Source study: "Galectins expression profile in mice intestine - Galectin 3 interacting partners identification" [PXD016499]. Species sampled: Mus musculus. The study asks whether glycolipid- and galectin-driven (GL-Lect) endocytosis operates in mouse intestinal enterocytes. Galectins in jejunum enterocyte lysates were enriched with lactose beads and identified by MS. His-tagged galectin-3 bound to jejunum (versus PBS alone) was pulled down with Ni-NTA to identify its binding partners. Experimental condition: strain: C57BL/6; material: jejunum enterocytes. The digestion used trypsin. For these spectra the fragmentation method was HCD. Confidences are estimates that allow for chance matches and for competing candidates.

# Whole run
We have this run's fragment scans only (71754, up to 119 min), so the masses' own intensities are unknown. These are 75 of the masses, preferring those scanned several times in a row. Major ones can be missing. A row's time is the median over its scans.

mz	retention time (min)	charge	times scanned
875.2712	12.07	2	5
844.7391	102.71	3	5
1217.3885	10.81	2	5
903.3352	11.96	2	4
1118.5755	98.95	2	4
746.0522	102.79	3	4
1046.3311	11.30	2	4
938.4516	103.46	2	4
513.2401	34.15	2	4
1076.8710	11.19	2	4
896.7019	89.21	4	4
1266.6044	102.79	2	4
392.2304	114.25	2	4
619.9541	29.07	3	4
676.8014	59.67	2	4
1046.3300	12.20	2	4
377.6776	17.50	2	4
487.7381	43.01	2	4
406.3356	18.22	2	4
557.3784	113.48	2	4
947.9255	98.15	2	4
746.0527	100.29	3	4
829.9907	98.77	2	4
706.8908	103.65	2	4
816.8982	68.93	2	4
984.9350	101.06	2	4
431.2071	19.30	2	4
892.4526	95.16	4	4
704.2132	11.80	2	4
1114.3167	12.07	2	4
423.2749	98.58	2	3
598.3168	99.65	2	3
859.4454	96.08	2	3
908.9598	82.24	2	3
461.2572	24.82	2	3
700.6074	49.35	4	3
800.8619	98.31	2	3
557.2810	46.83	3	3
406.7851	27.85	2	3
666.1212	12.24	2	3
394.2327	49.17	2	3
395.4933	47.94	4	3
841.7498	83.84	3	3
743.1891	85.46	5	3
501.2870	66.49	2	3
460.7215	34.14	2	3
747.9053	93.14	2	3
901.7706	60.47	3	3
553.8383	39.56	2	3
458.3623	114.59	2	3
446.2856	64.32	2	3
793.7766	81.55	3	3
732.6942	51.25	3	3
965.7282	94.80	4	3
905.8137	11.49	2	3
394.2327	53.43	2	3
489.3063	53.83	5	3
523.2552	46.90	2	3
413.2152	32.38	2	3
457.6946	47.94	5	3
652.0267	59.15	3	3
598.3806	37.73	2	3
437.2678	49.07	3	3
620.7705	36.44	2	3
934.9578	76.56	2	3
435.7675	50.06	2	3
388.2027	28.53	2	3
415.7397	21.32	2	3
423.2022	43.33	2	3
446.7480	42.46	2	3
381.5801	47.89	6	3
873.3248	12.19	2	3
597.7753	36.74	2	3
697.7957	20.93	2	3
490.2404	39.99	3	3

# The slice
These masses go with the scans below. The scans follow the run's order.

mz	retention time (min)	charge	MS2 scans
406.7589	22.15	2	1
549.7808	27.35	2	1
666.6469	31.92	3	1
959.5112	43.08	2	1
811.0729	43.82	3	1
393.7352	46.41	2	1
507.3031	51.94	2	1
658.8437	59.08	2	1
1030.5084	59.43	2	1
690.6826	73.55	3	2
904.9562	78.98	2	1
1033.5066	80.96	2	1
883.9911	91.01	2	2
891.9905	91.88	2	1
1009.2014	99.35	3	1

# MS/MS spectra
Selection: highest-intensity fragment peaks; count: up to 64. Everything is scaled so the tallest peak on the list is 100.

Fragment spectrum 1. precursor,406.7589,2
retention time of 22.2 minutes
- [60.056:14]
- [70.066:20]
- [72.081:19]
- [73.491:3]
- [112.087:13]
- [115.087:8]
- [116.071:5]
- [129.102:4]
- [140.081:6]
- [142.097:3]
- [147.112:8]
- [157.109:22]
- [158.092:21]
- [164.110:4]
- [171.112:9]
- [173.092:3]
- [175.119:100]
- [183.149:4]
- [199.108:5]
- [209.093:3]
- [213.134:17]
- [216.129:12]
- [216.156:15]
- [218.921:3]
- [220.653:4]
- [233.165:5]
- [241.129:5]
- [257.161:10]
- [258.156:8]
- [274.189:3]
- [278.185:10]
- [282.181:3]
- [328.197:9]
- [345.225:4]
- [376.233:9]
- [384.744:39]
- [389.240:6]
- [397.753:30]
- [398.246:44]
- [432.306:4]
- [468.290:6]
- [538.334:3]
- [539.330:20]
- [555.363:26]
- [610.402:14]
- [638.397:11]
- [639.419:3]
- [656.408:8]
First choice: RTPIAVR
Match confidence: 0.99
Peaks accounted for:
- [60.056:14] = none
- [70.066:20] = imm(P)
- [72.081:19] = imm(V)
- [73.491:3] = none
- [112.087:13] = imm(R-NH3)
- [115.087:8] = none
- [116.071:5] = none
- [129.102:4] = none
- [140.081:6] = none
- [142.097:3] = none
- [147.112:8] = none
- [157.109:22] = y1-H2O
- [158.092:21] = y1-NH3
- [164.110:4] = none
- [171.112:9] = int AV
- [173.092:3] = none
- [175.119:100] = y1
- [183.149:4] = none
- [199.108:5] = int TP
- [209.093:3] = none
- [213.134:17] = none
- [216.129:12] = none
- [216.156:15] = none
- [218.921:3] = none
- [220.653:4] = none
- [233.165:5] = none
- [241.129:5] = b2-NH3
- [257.161:10] = y2-NH3
- [258.156:8] = b2
- [274.189:3] = y2
- [278.185:10] = y5^2
- [282.181:3] = int PIA
- [328.197:9] = y3-NH3
- [345.225:4] = y3
- [376.233:9] = none
- [384.744:39] = none
- [389.240:6] = none
- [397.753:30] = p-H2O^2
- [398.246:44] = p-NH3^2
- [432.306:4] = none
- [468.290:6] = b4
- [538.334:3] = y5-NH3
- [539.330:20] = b5
- [555.363:26] = y5
- [610.402:14] = a6
- [638.397:11] = b6
- [639.419:3] = none
- [656.408:8] = y6

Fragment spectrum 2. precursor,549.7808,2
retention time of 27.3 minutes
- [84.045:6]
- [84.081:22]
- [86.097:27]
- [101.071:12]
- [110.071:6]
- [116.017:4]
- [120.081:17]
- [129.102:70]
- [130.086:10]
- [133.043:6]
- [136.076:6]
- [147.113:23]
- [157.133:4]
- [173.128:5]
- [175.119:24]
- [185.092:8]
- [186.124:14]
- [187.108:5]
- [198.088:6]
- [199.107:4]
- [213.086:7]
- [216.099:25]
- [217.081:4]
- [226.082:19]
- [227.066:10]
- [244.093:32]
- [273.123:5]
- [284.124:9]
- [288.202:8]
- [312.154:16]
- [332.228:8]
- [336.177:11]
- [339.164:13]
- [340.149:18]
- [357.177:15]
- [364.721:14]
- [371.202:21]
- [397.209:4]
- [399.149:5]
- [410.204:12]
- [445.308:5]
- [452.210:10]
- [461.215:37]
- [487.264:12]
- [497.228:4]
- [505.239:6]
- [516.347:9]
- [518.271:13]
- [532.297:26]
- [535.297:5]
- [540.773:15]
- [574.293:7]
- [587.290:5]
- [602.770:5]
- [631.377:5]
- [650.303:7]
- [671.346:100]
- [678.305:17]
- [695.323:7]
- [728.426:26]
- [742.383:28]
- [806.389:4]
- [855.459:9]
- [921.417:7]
First choice: QDIAPSPSQR
Match confidence: 0.99
Peaks accounted for:
- [84.045:6] = imm(Q-NH3)
- [84.081:22] = none
- [86.097:27] = imm(L/I)
- [101.071:12] = a1
- [110.071:6] = none
- [116.017:4] = none
- [120.081:17] = none
- [129.102:70] = none
- [130.086:10] = none
- [133.043:6] = none
- [136.076:6] = none
- [147.113:23] = none
- [157.133:4] = none
- [173.128:5] = none
- [175.119:24] = y1
- [185.092:8] = int PS
- [186.124:14] = none
- [187.108:5] = none
- [198.088:6] = none
- [199.107:4] = none
- [213.086:7] = none
- [216.099:25] = a2
- [217.081:4] = none
- [226.082:19] = b2-H2O
- [227.066:10] = b2-NH3
- [244.093:32] = b2
- [273.123:5] = none
- [284.124:9] = none
- [288.202:8] = none
- [312.154:16] = none
- [332.228:8] = none
- [336.177:11] = y6^2
- [339.164:13] = b3-H2O
- [340.149:18] = b3-NH3
- [357.177:15] = b3
- [364.721:14] = none
- [371.202:21] = none
- [397.209:4] = int DIAP
- [399.149:5] = none
- [410.204:12] = b4-H2O
- [445.308:5] = none
- [452.210:10] = none
- [461.215:37] = none
- [487.264:12] = y4
- [497.228:4] = none
- [505.239:6] = none
- [516.347:9] = none
- [518.271:13] = none
- [532.297:26] = none
- [535.297:5] = none
- [540.773:15] = p-H2O^2
- [574.293:7] = y5
- [587.290:5] = none
- [602.770:5] = none
- [631.377:5] = none
- [650.303:7] = none
- [671.346:100] = y6
- [678.305:17] = none
- [695.323:7] = none
- [728.426:26] = none
- [742.383:28] = y7
- [806.389:4] = none
- [855.459:9] = y8
- [921.417:7] = none

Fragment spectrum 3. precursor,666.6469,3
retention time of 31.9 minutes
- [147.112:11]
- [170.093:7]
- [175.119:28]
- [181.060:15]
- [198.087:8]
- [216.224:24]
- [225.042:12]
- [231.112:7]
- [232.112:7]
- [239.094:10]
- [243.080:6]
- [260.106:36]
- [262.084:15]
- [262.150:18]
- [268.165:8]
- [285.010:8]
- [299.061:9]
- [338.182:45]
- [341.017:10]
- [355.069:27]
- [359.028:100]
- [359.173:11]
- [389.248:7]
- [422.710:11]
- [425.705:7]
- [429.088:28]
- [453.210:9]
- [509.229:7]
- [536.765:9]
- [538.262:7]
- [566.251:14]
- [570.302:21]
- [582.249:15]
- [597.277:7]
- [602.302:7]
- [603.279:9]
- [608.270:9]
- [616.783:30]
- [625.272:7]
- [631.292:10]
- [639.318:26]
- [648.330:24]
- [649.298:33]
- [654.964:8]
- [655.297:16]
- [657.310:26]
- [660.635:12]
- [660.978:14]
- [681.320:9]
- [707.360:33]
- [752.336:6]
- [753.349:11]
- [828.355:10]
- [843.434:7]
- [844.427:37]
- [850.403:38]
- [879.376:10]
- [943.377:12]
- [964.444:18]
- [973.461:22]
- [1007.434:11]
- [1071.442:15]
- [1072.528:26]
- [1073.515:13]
First choice: QFEHLNHQNPNTFESR
Match confidence: 0.90
Peaks accounted for:
- [147.112:11] = none
- [170.093:7] = none
- [175.119:28] = y1
- [181.060:15] = none
- [198.087:8] = none
- [216.224:24] = none
- [225.042:12] = none
- [231.112:7] = none
- [232.112:7] = none
- [239.094:10] = none
- [243.080:6] = none
- [260.106:36] = none
- [262.084:15] = none
- [262.150:18] = y2
- [268.165:8] = none
- [285.010:8] = none
- [299.061:9] = none
- [338.182:45] = none
- [341.017:10] = none
- [355.069:27] = none
- [359.028:100] = none
- [359.173:11] = none
- [389.248:7] = none
- [422.710:11] = none
- [425.705:7] = y7^2
- [429.088:28] = none
- [453.210:9] = none
- [509.229:7] = b8-NH3^2
- [536.765:9] = none
- [538.262:7] = y4
- [566.251:14] = b9-NH3^2
- [570.302:21] = none
- [582.249:15] = none
- [597.277:7] = none
- [602.302:7] = none
- [603.279:9] = none
- [608.270:9] = none
- [616.783:30] = none
- [625.272:7] = none
- [631.292:10] = none
- [639.318:26] = none
- [648.330:24] = none
- [649.298:33] = none
- [654.964:8] = none
- [655.297:16] = none
- [657.310:26] = none
- [660.635:12] = p-H2O^3
- [660.978:14] = none
- [681.320:9] = none
- [707.360:33] = none
- [752.336:6] = b6-NH3
- [753.349:11] = y6
- [828.355:10] = none
- [843.434:7] = none
- [844.427:37] = none
- [850.403:38] = y7
- [879.376:10] = none
- [943.377:12] = none
- [964.444:18] = y8
- [973.461:22] = none
- [1007.434:11] = none
- [1071.442:15] = none
- [1072.528:26] = none
- [1073.515:13] = none
Likely also present: VC(+57.02)VEHHTFFR/2 at m/z 666.32, with b2 at 260.106, b3 at 359.173, y4 at 570.302, b5 at 625.272, y5 at 707.360, y7 at 973.461, y8 at 1072.528

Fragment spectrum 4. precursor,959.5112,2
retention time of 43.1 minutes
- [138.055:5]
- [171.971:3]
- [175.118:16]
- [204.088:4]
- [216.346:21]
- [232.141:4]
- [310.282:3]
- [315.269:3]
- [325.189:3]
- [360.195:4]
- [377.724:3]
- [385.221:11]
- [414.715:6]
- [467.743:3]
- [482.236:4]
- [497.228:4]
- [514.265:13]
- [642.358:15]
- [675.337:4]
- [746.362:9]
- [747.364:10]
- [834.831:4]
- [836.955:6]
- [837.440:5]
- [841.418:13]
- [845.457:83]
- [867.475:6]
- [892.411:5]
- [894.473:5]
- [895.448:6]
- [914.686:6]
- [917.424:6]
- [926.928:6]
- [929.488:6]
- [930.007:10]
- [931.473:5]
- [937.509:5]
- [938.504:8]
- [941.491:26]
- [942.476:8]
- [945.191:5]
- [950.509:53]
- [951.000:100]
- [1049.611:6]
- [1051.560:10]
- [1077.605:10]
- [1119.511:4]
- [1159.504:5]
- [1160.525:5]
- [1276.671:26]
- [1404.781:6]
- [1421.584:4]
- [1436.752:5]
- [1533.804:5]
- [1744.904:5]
First choice: IDREKPQPIPYVYGSR
Match confidence: 0.99
Peaks accounted for:
- [138.055:5] = none
- [171.971:3] = none
- [175.118:16] = y1
- [204.088:4] = none
- [216.346:21] = none
- [232.141:4] = none
- [310.282:3] = none
- [315.269:3] = none
- [325.189:3] = none
- [360.195:4] = int PYV
- [377.724:3] = none
- [385.221:11] = b3
- [414.715:6] = none
- [467.743:3] = none
- [482.236:4] = y4
- [497.228:4] = b4-NH3
- [514.265:13] = b4
- [642.358:15] = b5
- [675.337:4] = none
- [746.362:9] = none
- [747.364:10] = none
- [834.831:4] = none
- [836.955:6] = y14-NH3^2
- [837.440:5] = none
- [841.418:13] = y7
- [845.457:83] = y14^2
- [867.475:6] = b7
- [892.411:5] = none
- [894.473:5] = none
- [895.448:6] = none
- [914.686:6] = none
- [917.424:6] = none
- [926.928:6] = none
- [929.488:6] = none
- [930.007:10] = none
- [931.473:5] = none
- [937.509:5] = none
- [938.504:8] = none
- [941.491:26] = none
- [942.476:8] = none
- [945.191:5] = none
- [950.509:53] = p-H2O^2
- [951.000:100] = p-NH3^2
- [1049.611:6] = a9
- [1051.560:10] = y9
- [1077.605:10] = b9
- [1119.511:4] = none
- [1159.504:5] = none
- [1160.525:5] = none
- [1276.671:26] = y11
- [1404.781:6] = y12
- [1421.584:4] = none
- [1436.752:5] = none
- [1533.804:5] = y13
- [1744.904:5] = none

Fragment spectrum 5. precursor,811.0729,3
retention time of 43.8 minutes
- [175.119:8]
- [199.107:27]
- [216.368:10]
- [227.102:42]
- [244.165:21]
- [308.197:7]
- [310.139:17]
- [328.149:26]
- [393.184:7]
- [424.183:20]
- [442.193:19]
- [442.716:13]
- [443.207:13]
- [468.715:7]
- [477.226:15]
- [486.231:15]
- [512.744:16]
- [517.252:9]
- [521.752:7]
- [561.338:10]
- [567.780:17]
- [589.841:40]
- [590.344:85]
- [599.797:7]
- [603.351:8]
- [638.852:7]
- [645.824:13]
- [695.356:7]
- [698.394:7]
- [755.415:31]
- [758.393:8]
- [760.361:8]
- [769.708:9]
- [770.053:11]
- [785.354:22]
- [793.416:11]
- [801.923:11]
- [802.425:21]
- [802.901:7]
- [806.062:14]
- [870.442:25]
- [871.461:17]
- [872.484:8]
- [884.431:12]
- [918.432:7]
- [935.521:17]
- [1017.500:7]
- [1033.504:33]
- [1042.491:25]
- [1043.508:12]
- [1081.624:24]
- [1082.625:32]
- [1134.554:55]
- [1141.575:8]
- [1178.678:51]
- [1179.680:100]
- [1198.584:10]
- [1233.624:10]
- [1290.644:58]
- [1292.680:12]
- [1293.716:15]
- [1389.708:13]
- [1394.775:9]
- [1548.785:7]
First choice: GPTGFPGDPGQKGDAGNPGIPGGPGPK selected as M+2
Match confidence: 0.55
Peaks accounted for:
- [175.119:8] = none
- [199.107:27] = none
- [216.368:10] = none
- [227.102:42] = none
- [244.165:21] = y2
- [308.197:7] = none
- [310.139:17] = none
- [328.149:26] = none
- [393.184:7] = none
- [424.183:20] = none
- [442.193:19] = none
- [442.716:13] = none
- [443.207:13] = none
- [468.715:7] = none
- [477.226:15] = none
- [486.231:15] = none
- [512.744:16] = none
- [517.252:9] = none
- [521.752:7] = none
- [561.338:10] = none
- [567.780:17] = none
- [589.841:40] = none
- [590.344:85] = none
- [599.797:7] = none
- [603.351:8] = none
- [638.852:7] = none
- [645.824:13] = y15^2
- [695.356:7] = none
- [698.394:7] = none
- [755.415:31] = none
- [758.393:8] = none
- [760.361:8] = none
- [769.708:9] = none
- [770.053:11] = none
- [785.354:22] = none
- [793.416:11] = none
- [801.923:11] = none
- [802.425:21] = none
- [802.901:7] = none
- [806.062:14] = none
- [870.442:25] = none
- [871.461:17] = none
- [872.484:8] = none
- [884.431:12] = none
- [918.432:7] = none
- [935.521:17] = none
- [1017.500:7] = none
- [1033.504:33] = none
- [1042.491:25] = none
- [1043.508:12] = none
- [1081.624:24] = none
- [1082.625:32] = none
- [1134.554:55] = none
- [1141.575:8] = none
- [1178.678:51] = none
- [1179.680:100] = none
- [1198.584:10] = none
- [1233.624:10] = y14
- [1290.644:58] = y15
- [1292.680:12] = none
- [1293.716:15] = none
- [1389.708:13] = none
- [1394.775:9] = none
- [1548.785:7] = none

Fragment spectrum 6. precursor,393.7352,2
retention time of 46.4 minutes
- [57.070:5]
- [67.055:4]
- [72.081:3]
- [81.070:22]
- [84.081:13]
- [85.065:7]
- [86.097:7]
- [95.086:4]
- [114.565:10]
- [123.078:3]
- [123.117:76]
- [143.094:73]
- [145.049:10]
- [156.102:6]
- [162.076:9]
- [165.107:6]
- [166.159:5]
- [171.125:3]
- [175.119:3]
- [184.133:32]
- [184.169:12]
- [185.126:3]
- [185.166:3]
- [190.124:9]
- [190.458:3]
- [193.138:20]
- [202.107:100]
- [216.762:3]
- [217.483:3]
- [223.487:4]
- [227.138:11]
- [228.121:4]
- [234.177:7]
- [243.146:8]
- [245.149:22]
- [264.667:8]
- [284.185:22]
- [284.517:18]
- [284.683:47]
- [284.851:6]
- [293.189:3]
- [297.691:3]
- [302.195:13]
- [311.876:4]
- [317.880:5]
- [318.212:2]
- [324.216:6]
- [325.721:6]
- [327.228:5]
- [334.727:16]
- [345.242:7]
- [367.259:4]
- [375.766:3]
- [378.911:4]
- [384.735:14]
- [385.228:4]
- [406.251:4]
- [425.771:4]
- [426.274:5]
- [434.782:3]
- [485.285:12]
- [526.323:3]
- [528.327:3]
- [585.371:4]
First choice: no confident match

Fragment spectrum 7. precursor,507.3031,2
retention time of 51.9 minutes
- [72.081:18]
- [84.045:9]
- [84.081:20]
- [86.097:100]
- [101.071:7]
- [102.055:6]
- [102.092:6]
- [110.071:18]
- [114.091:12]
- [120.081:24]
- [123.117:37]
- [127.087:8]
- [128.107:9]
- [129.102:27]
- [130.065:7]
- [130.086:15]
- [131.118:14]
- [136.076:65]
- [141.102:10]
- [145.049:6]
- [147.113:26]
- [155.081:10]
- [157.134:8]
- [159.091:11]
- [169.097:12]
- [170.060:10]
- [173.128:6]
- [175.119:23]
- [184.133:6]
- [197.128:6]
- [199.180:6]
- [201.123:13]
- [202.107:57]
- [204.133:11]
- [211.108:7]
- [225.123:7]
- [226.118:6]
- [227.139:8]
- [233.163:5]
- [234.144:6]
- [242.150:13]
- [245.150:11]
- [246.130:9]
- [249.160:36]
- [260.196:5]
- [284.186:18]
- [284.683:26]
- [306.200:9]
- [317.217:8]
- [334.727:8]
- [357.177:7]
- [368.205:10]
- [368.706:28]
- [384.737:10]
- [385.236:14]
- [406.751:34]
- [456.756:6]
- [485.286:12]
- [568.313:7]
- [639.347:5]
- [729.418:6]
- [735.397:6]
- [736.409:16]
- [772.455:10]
First choice: LQDLQVLGK
Match confidence: 0.99
Peaks accounted for:
- [72.081:18] = imm(V)
- [84.045:9] = imm(Q-NH3)
- [84.081:20] = imm(K-NH3)
- [86.097:100] = imm(L/I)
- [101.071:7] = imm(Q)
- [102.055:6] = none
- [102.092:6] = none
- [110.071:18] = none
- [114.091:12] = none
- [120.081:24] = none
- [123.117:37] = none
- [127.087:8] = none
- [128.107:9] = none
- [129.102:27] = y1-H2O
- [130.065:7] = none
- [130.086:15] = y1-NH3
- [131.118:14] = none
- [136.076:65] = none
- [141.102:10] = none
- [145.049:6] = none
- [147.113:26] = y1
- [155.081:10] = none
- [157.134:8] = none
- [159.091:11] = none
- [169.097:12] = none
- [170.060:10] = none
- [173.128:6] = none
- [175.119:23] = none
- [184.133:6] = none
- [197.128:6] = none
- [199.180:6] = none
- [201.123:13] = none
- [202.107:57] = none
- [204.133:11] = y2
- [211.108:7] = none
- [225.123:7] = b2-NH3
- [226.118:6] = none
- [227.139:8] = none
- [233.163:5] = none
- [234.144:6] = none
- [242.150:13] = b2
- [245.150:11] = none
- [246.130:9] = none
- [249.160:36] = none
- [260.196:5] = none
- [284.186:18] = none
- [284.683:26] = none
- [306.200:9] = none
- [317.217:8] = y3
- [334.727:8] = none
- [357.177:7] = b3
- [368.205:10] = none
- [368.706:28] = none
- [384.737:10] = none
- [385.236:14] = none
- [406.751:34] = none
- [456.756:6] = none
- [485.286:12] = none
- [568.313:7] = none
- [639.347:5] = none
- [729.418:6] = none
- [735.397:6] = none
- [736.409:16] = none
- [772.455:10] = y7

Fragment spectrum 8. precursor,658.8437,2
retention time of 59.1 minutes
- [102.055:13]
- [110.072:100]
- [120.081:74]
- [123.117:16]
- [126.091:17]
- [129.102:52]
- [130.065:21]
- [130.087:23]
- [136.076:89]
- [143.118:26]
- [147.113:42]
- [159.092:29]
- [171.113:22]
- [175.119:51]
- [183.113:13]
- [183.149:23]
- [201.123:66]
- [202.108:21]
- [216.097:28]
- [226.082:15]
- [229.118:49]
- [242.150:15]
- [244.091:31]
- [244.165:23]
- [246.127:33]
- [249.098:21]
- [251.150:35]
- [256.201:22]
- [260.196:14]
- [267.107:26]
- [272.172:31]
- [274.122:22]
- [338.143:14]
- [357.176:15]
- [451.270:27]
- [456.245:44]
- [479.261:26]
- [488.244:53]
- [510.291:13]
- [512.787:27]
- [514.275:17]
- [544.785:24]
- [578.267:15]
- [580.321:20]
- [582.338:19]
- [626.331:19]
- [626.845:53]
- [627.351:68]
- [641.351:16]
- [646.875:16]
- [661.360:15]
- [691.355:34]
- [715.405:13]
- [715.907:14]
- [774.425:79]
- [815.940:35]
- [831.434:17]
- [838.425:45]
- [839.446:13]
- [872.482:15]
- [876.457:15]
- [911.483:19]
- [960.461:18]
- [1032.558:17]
First choice: IDLHFLQQM(+15.99)R
Match confidence: 0.99
Peaks accounted for:
- [102.055:13] = none
- [110.072:100] = imm(H)
- [120.081:74] = imm(F)
- [123.117:16] = none
- [126.091:17] = none
- [129.102:52] = none
- [130.065:21] = none
- [130.087:23] = none
- [136.076:89] = none
- [143.118:26] = none
- [147.113:42] = none
- [159.092:29] = none
- [171.113:22] = none
- [175.119:51] = y1
- [183.113:13] = none
- [183.149:23] = none
- [201.123:66] = a2
- [202.108:21] = none
- [216.097:28] = none
- [226.082:15] = none
- [229.118:49] = b2
- [242.150:15] = none
- [244.091:31] = none
- [244.165:23] = none
- [246.127:33] = none
- [249.098:21] = none
- [251.150:35] = none
- [256.201:22] = none
- [260.196:14] = none
- [267.107:26] = none
- [272.172:31] = none
- [274.122:22] = none
- [338.143:14] = none
- [357.176:15] = none
- [451.270:27] = a4
- [456.245:44] = y7-CH4SO^2
- [479.261:26] = b4
- [488.244:53] = y7^2
- [510.291:13] = none
- [512.787:27] = y8-CH4SO^2
- [514.275:17] = y4-CH4SO
- [544.785:24] = y8^2
- [578.267:15] = y4
- [580.321:20] = none
- [582.338:19] = none
- [626.331:19] = b5
- [626.845:53] = p-CH4SO^2
- [627.351:68] = p-CH4SO^2 13C
- [641.351:16] = none
- [646.875:16] = none
- [661.360:15] = none
- [691.355:34] = y5
- [715.405:13] = none
- [715.907:14] = none
- [774.425:79] = y6-CH4SO
- [815.940:35] = none
- [831.434:17] = none
- [838.425:45] = y6
- [839.446:13] = none
- [872.482:15] = none
- [876.457:15] = none
- [911.483:19] = y7-CH4SO
- [960.461:18] = none
- [1032.558:17] = none

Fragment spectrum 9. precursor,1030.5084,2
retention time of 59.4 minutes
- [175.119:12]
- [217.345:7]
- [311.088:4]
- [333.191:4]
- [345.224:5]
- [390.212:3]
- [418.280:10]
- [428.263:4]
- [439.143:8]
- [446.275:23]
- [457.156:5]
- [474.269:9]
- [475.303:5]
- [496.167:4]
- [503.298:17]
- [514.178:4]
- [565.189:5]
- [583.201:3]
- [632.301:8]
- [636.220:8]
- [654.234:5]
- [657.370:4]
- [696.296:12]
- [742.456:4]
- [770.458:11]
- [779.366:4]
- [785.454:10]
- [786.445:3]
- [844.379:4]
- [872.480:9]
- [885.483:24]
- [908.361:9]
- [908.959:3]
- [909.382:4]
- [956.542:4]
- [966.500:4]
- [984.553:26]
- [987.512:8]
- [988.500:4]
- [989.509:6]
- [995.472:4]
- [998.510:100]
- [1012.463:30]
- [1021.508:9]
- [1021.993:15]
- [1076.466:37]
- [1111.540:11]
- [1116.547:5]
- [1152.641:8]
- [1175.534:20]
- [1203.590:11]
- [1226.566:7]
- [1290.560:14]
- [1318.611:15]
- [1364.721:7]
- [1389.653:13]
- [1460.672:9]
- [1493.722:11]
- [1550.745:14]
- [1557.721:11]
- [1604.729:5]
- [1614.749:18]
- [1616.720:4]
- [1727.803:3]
First choice: KGFIGPGIDVPAPDM(+15.99)STGER
Match confidence: 0.99
Peaks accounted for:
- [175.119:12] = y1
- [217.345:7] = none
- [311.088:4] = none
- [333.191:4] = b3
- [345.224:5] = none
- [390.212:3] = none
- [418.280:10] = a4
- [428.263:4] = b4-H2O
- [439.143:8] = none
- [446.275:23] = b4
- [457.156:5] = none
- [474.269:9] = none
- [475.303:5] = a5
- [496.167:4] = none
- [503.298:17] = b5
- [514.178:4] = none
- [565.189:5] = none
- [583.201:3] = none
- [632.301:8] = y6-CH4SO
- [636.220:8] = none
- [654.234:5] = none
- [657.370:4] = b7
- [696.296:12] = y6
- [742.456:4] = a8
- [770.458:11] = b8
- [779.366:4] = y15^2
- [785.454:10] = none
- [786.445:3] = none
- [844.379:4] = y8-CH4SO
- [872.480:9] = none
- [885.483:24] = b9
- [908.361:9] = none
- [908.959:3] = none
- [909.382:4] = none
- [956.542:4] = none
- [966.500:4] = none
- [984.553:26] = b10
- [987.512:8] = none
- [988.500:4] = none
- [989.509:6] = none
- [995.472:4] = none
- [998.510:100] = p-CH4SO^2
- [1012.463:30] = y10-CH4SO
- [1021.508:9] = p-H2O^2
- [1021.993:15] = p-NH3^2
- [1076.466:37] = y10
- [1111.540:11] = y11-CH4SO
- [1116.547:5] = none
- [1152.641:8] = b12
- [1175.534:20] = y11
- [1203.590:11] = none
- [1226.566:7] = y12-CH4SO
- [1290.560:14] = y12
- [1318.611:15] = none
- [1364.721:7] = b14
- [1389.653:13] = none
- [1460.672:9] = y14
- [1493.722:11] = y15-CH4SO
- [1550.745:14] = y16-CH4SO
- [1557.721:11] = y15
- [1604.729:5] = none
- [1614.749:18] = y16
- [1616.720:4] = none
- [1727.803:3] = none

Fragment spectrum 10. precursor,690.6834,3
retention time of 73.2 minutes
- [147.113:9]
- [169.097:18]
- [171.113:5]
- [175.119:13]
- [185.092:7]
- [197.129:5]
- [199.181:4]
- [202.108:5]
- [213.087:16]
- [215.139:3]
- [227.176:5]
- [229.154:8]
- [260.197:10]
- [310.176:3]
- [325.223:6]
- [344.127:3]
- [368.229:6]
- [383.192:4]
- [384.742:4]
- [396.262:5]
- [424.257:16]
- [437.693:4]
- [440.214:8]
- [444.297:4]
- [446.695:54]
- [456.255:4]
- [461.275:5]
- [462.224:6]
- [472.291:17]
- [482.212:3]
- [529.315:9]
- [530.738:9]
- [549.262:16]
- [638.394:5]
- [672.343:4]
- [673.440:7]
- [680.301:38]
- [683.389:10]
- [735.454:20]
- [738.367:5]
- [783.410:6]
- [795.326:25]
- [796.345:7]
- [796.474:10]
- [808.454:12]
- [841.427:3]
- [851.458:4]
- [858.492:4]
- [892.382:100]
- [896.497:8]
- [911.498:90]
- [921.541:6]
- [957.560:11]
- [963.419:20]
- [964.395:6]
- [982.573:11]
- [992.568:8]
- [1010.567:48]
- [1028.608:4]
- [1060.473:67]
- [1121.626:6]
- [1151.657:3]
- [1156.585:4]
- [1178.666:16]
First choice: (+26.02)-KGFIGPGIDVPAPDMSTGER
Match confidence: 0.35
Peaks accounted for:
- [147.113:9] = none
- [169.097:18] = int PA
- [171.113:5] = int IG
- [175.119:13] = y1
- [185.092:7] = int PD-CO
- [197.129:5] = int VP
- [199.181:4] = none
- [202.108:5] = none
- [213.087:16] = int PD
- [215.139:3] = none
- [227.176:5] = none
- [229.154:8] = none
- [260.197:10] = none
- [310.176:3] = none
- [325.223:6] = none
- [344.127:3] = int PDM
- [368.229:6] = none
- [383.192:4] = int PGID
- [384.742:4] = none
- [396.262:5] = none
- [424.257:16] = none
- [437.693:4] = y8-H2O^2
- [440.214:8] = none
- [444.297:4] = a4
- [446.695:54] = y8^2
- [456.255:4] = b9^2
- [461.275:5] = none
- [462.224:6] = y4
- [472.291:17] = b4
- [482.212:3] = y9^2
- [529.315:9] = b5
- [530.738:9] = y10^2
- [549.262:16] = y5
- [638.394:5] = none
- [672.343:4] = none
- [673.440:7] = none
- [680.301:38] = y6
- [683.389:10] = b7
- [735.454:20] = none
- [738.367:5] = none
- [783.410:6] = none
- [795.326:25] = y7
- [796.345:7] = none
- [796.474:10] = b8
- [808.454:12] = none
- [841.427:3] = none
- [851.458:4] = none
- [858.492:4] = none
- [892.382:100] = y8
- [896.497:8] = none
- [911.498:90] = b9
- [921.541:6] = none
- [957.560:11] = none
- [963.419:20] = y9
- [964.395:6] = none
- [982.573:11] = a10
- [992.568:8] = b10-H2O
- [1010.567:48] = b10
- [1028.608:4] = none
- [1060.473:67] = y10
- [1121.626:6] = none
- [1151.657:3] = none
- [1156.585:4] = none
- [1178.666:16] = b12

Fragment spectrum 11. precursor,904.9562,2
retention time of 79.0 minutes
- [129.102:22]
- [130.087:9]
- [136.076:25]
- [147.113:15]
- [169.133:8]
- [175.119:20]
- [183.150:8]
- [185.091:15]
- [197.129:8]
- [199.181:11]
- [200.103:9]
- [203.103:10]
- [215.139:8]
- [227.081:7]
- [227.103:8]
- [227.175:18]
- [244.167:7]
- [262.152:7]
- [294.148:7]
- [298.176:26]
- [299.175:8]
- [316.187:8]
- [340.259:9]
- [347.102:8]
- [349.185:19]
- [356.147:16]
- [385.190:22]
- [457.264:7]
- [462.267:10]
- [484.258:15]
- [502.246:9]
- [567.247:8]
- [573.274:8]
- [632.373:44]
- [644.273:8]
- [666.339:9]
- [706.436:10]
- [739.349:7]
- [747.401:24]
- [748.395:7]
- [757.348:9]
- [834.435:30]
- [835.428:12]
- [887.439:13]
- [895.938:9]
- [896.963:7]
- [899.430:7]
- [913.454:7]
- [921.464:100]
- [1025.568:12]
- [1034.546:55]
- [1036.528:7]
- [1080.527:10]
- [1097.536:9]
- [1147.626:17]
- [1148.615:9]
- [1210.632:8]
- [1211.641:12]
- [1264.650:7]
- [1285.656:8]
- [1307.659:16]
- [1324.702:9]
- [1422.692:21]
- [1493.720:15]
First choice: TTLADC(+57.02)LISSN(+0.98)GIISSR
Match confidence: 0.99
Peaks accounted for:
- [129.102:22] = none
- [130.087:9] = none
- [136.076:25] = none
- [147.113:15] = none
- [169.133:8] = none
- [175.119:20] = y1
- [183.150:8] = none
- [185.091:15] = b2-H2O
- [197.129:8] = int TL-H2O
- [199.181:11] = int LI-CO
- [200.103:9] = none
- [203.103:10] = b2
- [215.139:8] = int TL
- [227.081:7] = none
- [227.103:8] = none
- [227.175:18] = int LI
- [244.167:7] = none
- [262.152:7] = y2
- [294.148:7] = none
- [298.176:26] = b3-H2O
- [299.175:8] = none
- [316.187:8] = b3
- [340.259:9] = none
- [347.102:8] = int ADC(+57.02)
- [349.185:19] = y3
- [356.147:16] = none
- [385.190:22] = none
- [457.264:7] = none
- [462.267:10] = y4
- [484.258:15] = none
- [502.246:9] = b5
- [567.247:8] = none
- [573.274:8] = none
- [632.373:44] = y6
- [644.273:8] = b6-H2O
- [666.339:9] = none
- [706.436:10] = none
- [739.349:7] = none
- [747.401:24] = y7
- [748.395:7] = none
- [757.348:9] = b7-H2O
- [834.435:30] = y8
- [835.428:12] = none
- [887.439:13] = none
- [895.938:9] = none
- [896.963:7] = none
- [899.430:7] = none
- [913.454:7] = none
- [921.464:100] = y9
- [1025.568:12] = none
- [1034.546:55] = y10
- [1036.528:7] = none
- [1080.527:10] = none
- [1097.536:9] = none
- [1147.626:17] = y11
- [1148.615:9] = none
- [1210.632:8] = none
- [1211.641:12] = none
- [1264.650:7] = none
- [1285.656:8] = none
- [1307.659:16] = y12
- [1324.702:9] = none
- [1422.692:21] = y13
- [1493.720:15] = y14

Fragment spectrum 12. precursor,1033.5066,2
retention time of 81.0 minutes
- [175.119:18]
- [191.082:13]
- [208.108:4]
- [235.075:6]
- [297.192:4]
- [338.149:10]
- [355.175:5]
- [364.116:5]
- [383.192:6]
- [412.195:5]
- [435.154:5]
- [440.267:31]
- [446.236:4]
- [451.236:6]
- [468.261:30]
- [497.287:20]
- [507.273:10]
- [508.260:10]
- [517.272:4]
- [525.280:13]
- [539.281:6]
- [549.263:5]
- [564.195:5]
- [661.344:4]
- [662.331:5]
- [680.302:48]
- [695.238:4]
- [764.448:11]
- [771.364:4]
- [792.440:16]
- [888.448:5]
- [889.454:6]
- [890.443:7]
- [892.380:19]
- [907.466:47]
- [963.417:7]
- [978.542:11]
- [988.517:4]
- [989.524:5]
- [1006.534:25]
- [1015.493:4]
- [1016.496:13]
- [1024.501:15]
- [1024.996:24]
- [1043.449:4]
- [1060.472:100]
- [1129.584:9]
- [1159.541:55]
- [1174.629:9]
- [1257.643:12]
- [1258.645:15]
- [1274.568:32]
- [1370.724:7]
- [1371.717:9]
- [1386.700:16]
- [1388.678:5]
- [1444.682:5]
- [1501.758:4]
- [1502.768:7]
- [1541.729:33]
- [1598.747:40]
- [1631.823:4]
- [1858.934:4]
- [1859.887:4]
First choice: none found

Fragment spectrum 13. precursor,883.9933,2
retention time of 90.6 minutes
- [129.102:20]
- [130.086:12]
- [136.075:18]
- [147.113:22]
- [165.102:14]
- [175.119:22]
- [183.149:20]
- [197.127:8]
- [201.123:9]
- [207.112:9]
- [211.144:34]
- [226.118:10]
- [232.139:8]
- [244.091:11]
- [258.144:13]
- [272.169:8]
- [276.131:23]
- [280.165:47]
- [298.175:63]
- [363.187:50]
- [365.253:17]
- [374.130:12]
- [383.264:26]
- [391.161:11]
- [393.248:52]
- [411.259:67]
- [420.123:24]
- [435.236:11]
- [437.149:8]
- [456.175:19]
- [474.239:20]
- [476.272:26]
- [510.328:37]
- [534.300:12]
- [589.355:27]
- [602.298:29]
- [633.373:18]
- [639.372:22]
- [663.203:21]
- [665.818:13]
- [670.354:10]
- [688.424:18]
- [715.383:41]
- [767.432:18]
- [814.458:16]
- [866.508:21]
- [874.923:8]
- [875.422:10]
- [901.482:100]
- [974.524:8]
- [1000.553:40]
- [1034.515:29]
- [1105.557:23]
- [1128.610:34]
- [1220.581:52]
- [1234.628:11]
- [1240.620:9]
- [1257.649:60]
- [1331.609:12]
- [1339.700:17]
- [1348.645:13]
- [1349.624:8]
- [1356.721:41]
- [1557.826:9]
First choice: (+26.02)-LASIVEQVSVLQNQGR
Match confidence: 0.90
Peaks accounted for:
- [129.102:20] = none
- [130.086:12] = none
- [136.075:18] = none
- [147.113:22] = none
- [165.102:14] = none
- [175.119:22] = y1
- [183.149:20] = a2
- [197.127:8] = none
- [201.123:9] = int SI
- [207.112:9] = none
- [211.144:34] = b2
- [226.118:10] = none
- [232.139:8] = y2
- [244.091:11] = none
- [258.144:13] = none
- [272.169:8] = none
- [276.131:23] = none
- [280.165:47] = b3-H2O
- [298.175:63] = b3
- [363.187:50] = none
- [365.253:17] = none
- [374.130:12] = none
- [383.264:26] = a4
- [391.161:11] = none
- [393.248:52] = b4-H2O
- [411.259:67] = b4
- [420.123:24] = none
- [435.236:11] = none
- [437.149:8] = none
- [456.175:19] = none
- [474.239:20] = y4
- [476.272:26] = none
- [510.328:37] = b5
- [534.300:12] = none
- [589.355:27] = none
- [602.298:29] = y5
- [633.373:18] = none
- [639.372:22] = b6
- [663.203:21] = none
- [665.818:13] = none
- [670.354:10] = y12-NH3^2
- [688.424:18] = none
- [715.383:41] = y6
- [767.432:18] = b7
- [814.458:16] = y7
- [866.508:21] = none
- [874.923:8] = none
- [875.422:10] = none
- [901.482:100] = y8
- [974.524:8] = none
- [1000.553:40] = y9
- [1034.515:29] = none
- [1105.557:23] = none
- [1128.610:34] = y10
- [1220.581:52] = none
- [1234.628:11] = none
- [1240.620:9] = y11-NH3
- [1257.649:60] = y11
- [1331.609:12] = none
- [1339.700:17] = y12-NH3
- [1348.645:13] = none
- [1349.624:8] = none
- [1356.721:41] = y12
- [1557.826:9] = none

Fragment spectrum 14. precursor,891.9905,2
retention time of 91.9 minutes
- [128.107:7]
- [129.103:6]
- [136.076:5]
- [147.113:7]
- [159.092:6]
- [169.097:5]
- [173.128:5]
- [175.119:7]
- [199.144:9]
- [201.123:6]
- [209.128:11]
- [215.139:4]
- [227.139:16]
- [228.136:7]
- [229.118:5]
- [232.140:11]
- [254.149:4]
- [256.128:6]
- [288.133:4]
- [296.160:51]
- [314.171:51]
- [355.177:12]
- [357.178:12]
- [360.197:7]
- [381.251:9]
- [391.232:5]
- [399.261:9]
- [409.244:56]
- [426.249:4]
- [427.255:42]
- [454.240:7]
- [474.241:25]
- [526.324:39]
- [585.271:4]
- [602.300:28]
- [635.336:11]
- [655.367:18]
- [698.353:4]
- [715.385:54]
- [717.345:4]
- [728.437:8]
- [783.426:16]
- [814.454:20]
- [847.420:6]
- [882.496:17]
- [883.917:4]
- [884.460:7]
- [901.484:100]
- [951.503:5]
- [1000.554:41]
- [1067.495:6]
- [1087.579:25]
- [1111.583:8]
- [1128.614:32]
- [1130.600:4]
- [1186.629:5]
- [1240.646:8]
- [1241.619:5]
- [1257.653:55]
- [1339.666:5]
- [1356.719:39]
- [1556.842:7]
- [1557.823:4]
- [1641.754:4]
Compared with scan 13, the neutral mass is about 15.99 Da heavier. The peaks in common include scan 13's y5, y6, y7, y8, y9, y10, y11 and y12. Shifted by that mass: that scan's b2 to 227.139, b3 to 314.171, b4 to 427.255, b5 to 526.324, b6 to 655.367.
First choice: (+42.01)-LASIVEQVSVLQNQGR
Match confidence: 0.90
Peaks accounted for:
- [128.107:7] = a1
- [129.103:6] = none
- [136.076:5] = none
- [147.113:7] = none
- [159.092:6] = none
- [169.097:5] = none
- [173.128:5] = int SI-CO
- [175.119:7] = y1
- [199.144:9] = a2
- [201.123:6] = int SI
- [209.128:11] = b2-H2O
- [215.139:4] = none
- [227.139:16] = b2
- [228.136:7] = int QV
- [229.118:5] = int VE
- [232.140:11] = y2
- [254.149:4] = none
- [256.128:6] = none
- [288.133:4] = none
- [296.160:51] = b3-H2O
- [314.171:51] = b3
- [355.177:12] = none
- [357.178:12] = int VEQ
- [360.197:7] = y3
- [381.251:9] = none
- [391.232:5] = none
- [399.261:9] = a4
- [409.244:56] = b4-H2O
- [426.249:4] = none
- [427.255:42] = b4
- [454.240:7] = none
- [474.241:25] = y4
- [526.324:39] = b5
- [585.271:4] = y5-NH3
- [602.300:28] = y5
- [635.336:11] = none
- [655.367:18] = b6
- [698.353:4] = y6-NH3
- [715.385:54] = y6
- [717.345:4] = none
- [728.437:8] = none
- [783.426:16] = b7
- [814.454:20] = y7
- [847.420:6] = none
- [882.496:17] = b8
- [883.917:4] = none
- [884.460:7] = y8-NH3
- [901.484:100] = y8
- [951.503:5] = none
- [1000.554:41] = y9
- [1067.495:6] = none
- [1087.579:25] = none
- [1111.583:8] = y10-NH3
- [1128.614:32] = y10
- [1130.600:4] = none
- [1186.629:5] = none
- [1240.646:8] = none
- [1241.619:5] = none
- [1257.653:55] = y11
- [1339.666:5] = none
- [1356.719:39] = y12
- [1556.842:7] = y14
- [1557.823:4] = none
- [1641.754:4] = none

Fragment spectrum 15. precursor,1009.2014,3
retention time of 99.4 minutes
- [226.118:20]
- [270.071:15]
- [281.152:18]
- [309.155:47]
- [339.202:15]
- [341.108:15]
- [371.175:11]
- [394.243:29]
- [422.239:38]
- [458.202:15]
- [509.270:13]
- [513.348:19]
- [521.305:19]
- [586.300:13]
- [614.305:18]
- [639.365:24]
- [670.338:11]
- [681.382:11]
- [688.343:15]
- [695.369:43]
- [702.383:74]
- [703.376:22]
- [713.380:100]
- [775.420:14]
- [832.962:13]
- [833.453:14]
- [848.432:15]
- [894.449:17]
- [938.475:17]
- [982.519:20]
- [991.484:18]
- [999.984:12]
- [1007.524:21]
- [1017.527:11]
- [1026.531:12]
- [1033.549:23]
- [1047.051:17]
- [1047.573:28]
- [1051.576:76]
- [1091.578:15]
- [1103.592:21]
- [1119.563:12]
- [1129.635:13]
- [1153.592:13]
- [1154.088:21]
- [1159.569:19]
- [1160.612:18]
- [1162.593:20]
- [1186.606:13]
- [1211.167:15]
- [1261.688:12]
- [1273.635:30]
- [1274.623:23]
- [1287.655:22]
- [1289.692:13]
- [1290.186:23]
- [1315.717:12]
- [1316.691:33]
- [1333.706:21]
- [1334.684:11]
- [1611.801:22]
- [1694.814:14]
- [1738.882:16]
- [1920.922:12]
First choice: ELQDKVPQLPGFSWIKPC(+57.02)LSPPNIVY
Match confidence: 0.90
Peaks accounted for:
- [226.118:20] = none
- [270.071:15] = none
- [281.152:18] = y2
- [309.155:47] = int PPN
- [339.202:15] = none
- [341.108:15] = none
- [371.175:11] = none
- [394.243:29] = none
- [422.239:38] = none
- [458.202:15] = int PC(+57.02)LS
- [509.270:13] = none
- [513.348:19] = none
- [521.305:19] = int PPNIV
- [586.300:13] = none
- [614.305:18] = b5
- [639.365:24] = none
- [670.338:11] = none
- [681.382:11] = none
- [688.343:15] = none
- [695.369:43] = b6-H2O
- [702.383:74] = y6
- [703.376:22] = none
- [713.380:100] = b6
- [775.420:14] = none
- [832.962:13] = none
- [833.453:14] = none
- [848.432:15] = none
- [894.449:17] = none
- [938.475:17] = b8
- [982.519:20] = b17^2
- [991.484:18] = none
- [999.984:12] = none
- [1007.524:21] = none
- [1017.527:11] = none
- [1026.531:12] = none
- [1033.549:23] = b9-H2O
- [1047.051:17] = none
- [1047.573:28] = none
- [1051.576:76] = b9
- [1091.578:15] = none
- [1103.592:21] = none
- [1119.563:12] = none
- [1129.635:13] = none
- [1153.592:13] = b20-H2O^2
- [1154.088:21] = b20-NH3^2
- [1159.569:19] = y10
- [1160.612:18] = none
- [1162.593:20] = b20^2
- [1186.606:13] = none
- [1211.167:15] = none
- [1261.688:12] = y22-H2O^2
- [1273.635:30] = none
- [1274.623:23] = none
- [1287.655:22] = y11
- [1289.692:13] = none
- [1290.186:23] = none
- [1315.717:12] = none
- [1316.691:33] = b23^2
- [1333.706:21] = none
- [1334.684:11] = b12-H2O
- [1611.801:22] = none
- [1694.814:14] = none
- [1738.882:16] = b15
- [1920.922:12] = none

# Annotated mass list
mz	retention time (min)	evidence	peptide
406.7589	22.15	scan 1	RTPIAVR
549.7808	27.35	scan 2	QDIAPSPSQR
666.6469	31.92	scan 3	QFEHLNHQNPNTFESR
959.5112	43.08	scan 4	IDREKPQPIPYVYGSR
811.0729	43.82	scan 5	GPTGFPGDPGQKGDAGNPGIPGGPGPK selected as M+2 (uncertain)
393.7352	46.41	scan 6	unknown
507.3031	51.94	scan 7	LQDLQVLGK
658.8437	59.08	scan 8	IDLHFLQQM(+15.99)R
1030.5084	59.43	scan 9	KGFIGPGIDVPAPDM(+15.99)STGER
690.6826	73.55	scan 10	(+26.02)-KGFIGPGIDVPAPDMSTGER (only a guess)
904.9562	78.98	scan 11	TTLADC(+57.02)LISSN(+0.98)GIISSR
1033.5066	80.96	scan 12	unknown
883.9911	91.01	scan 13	(+26.02)-LASIVEQVSVLQNQGR
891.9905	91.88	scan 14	(+42.01)-LASIVEQVSVLQNQGR
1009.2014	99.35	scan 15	ELQDKVPQLPGFSWIKPC(+57.02)LSPPNIVY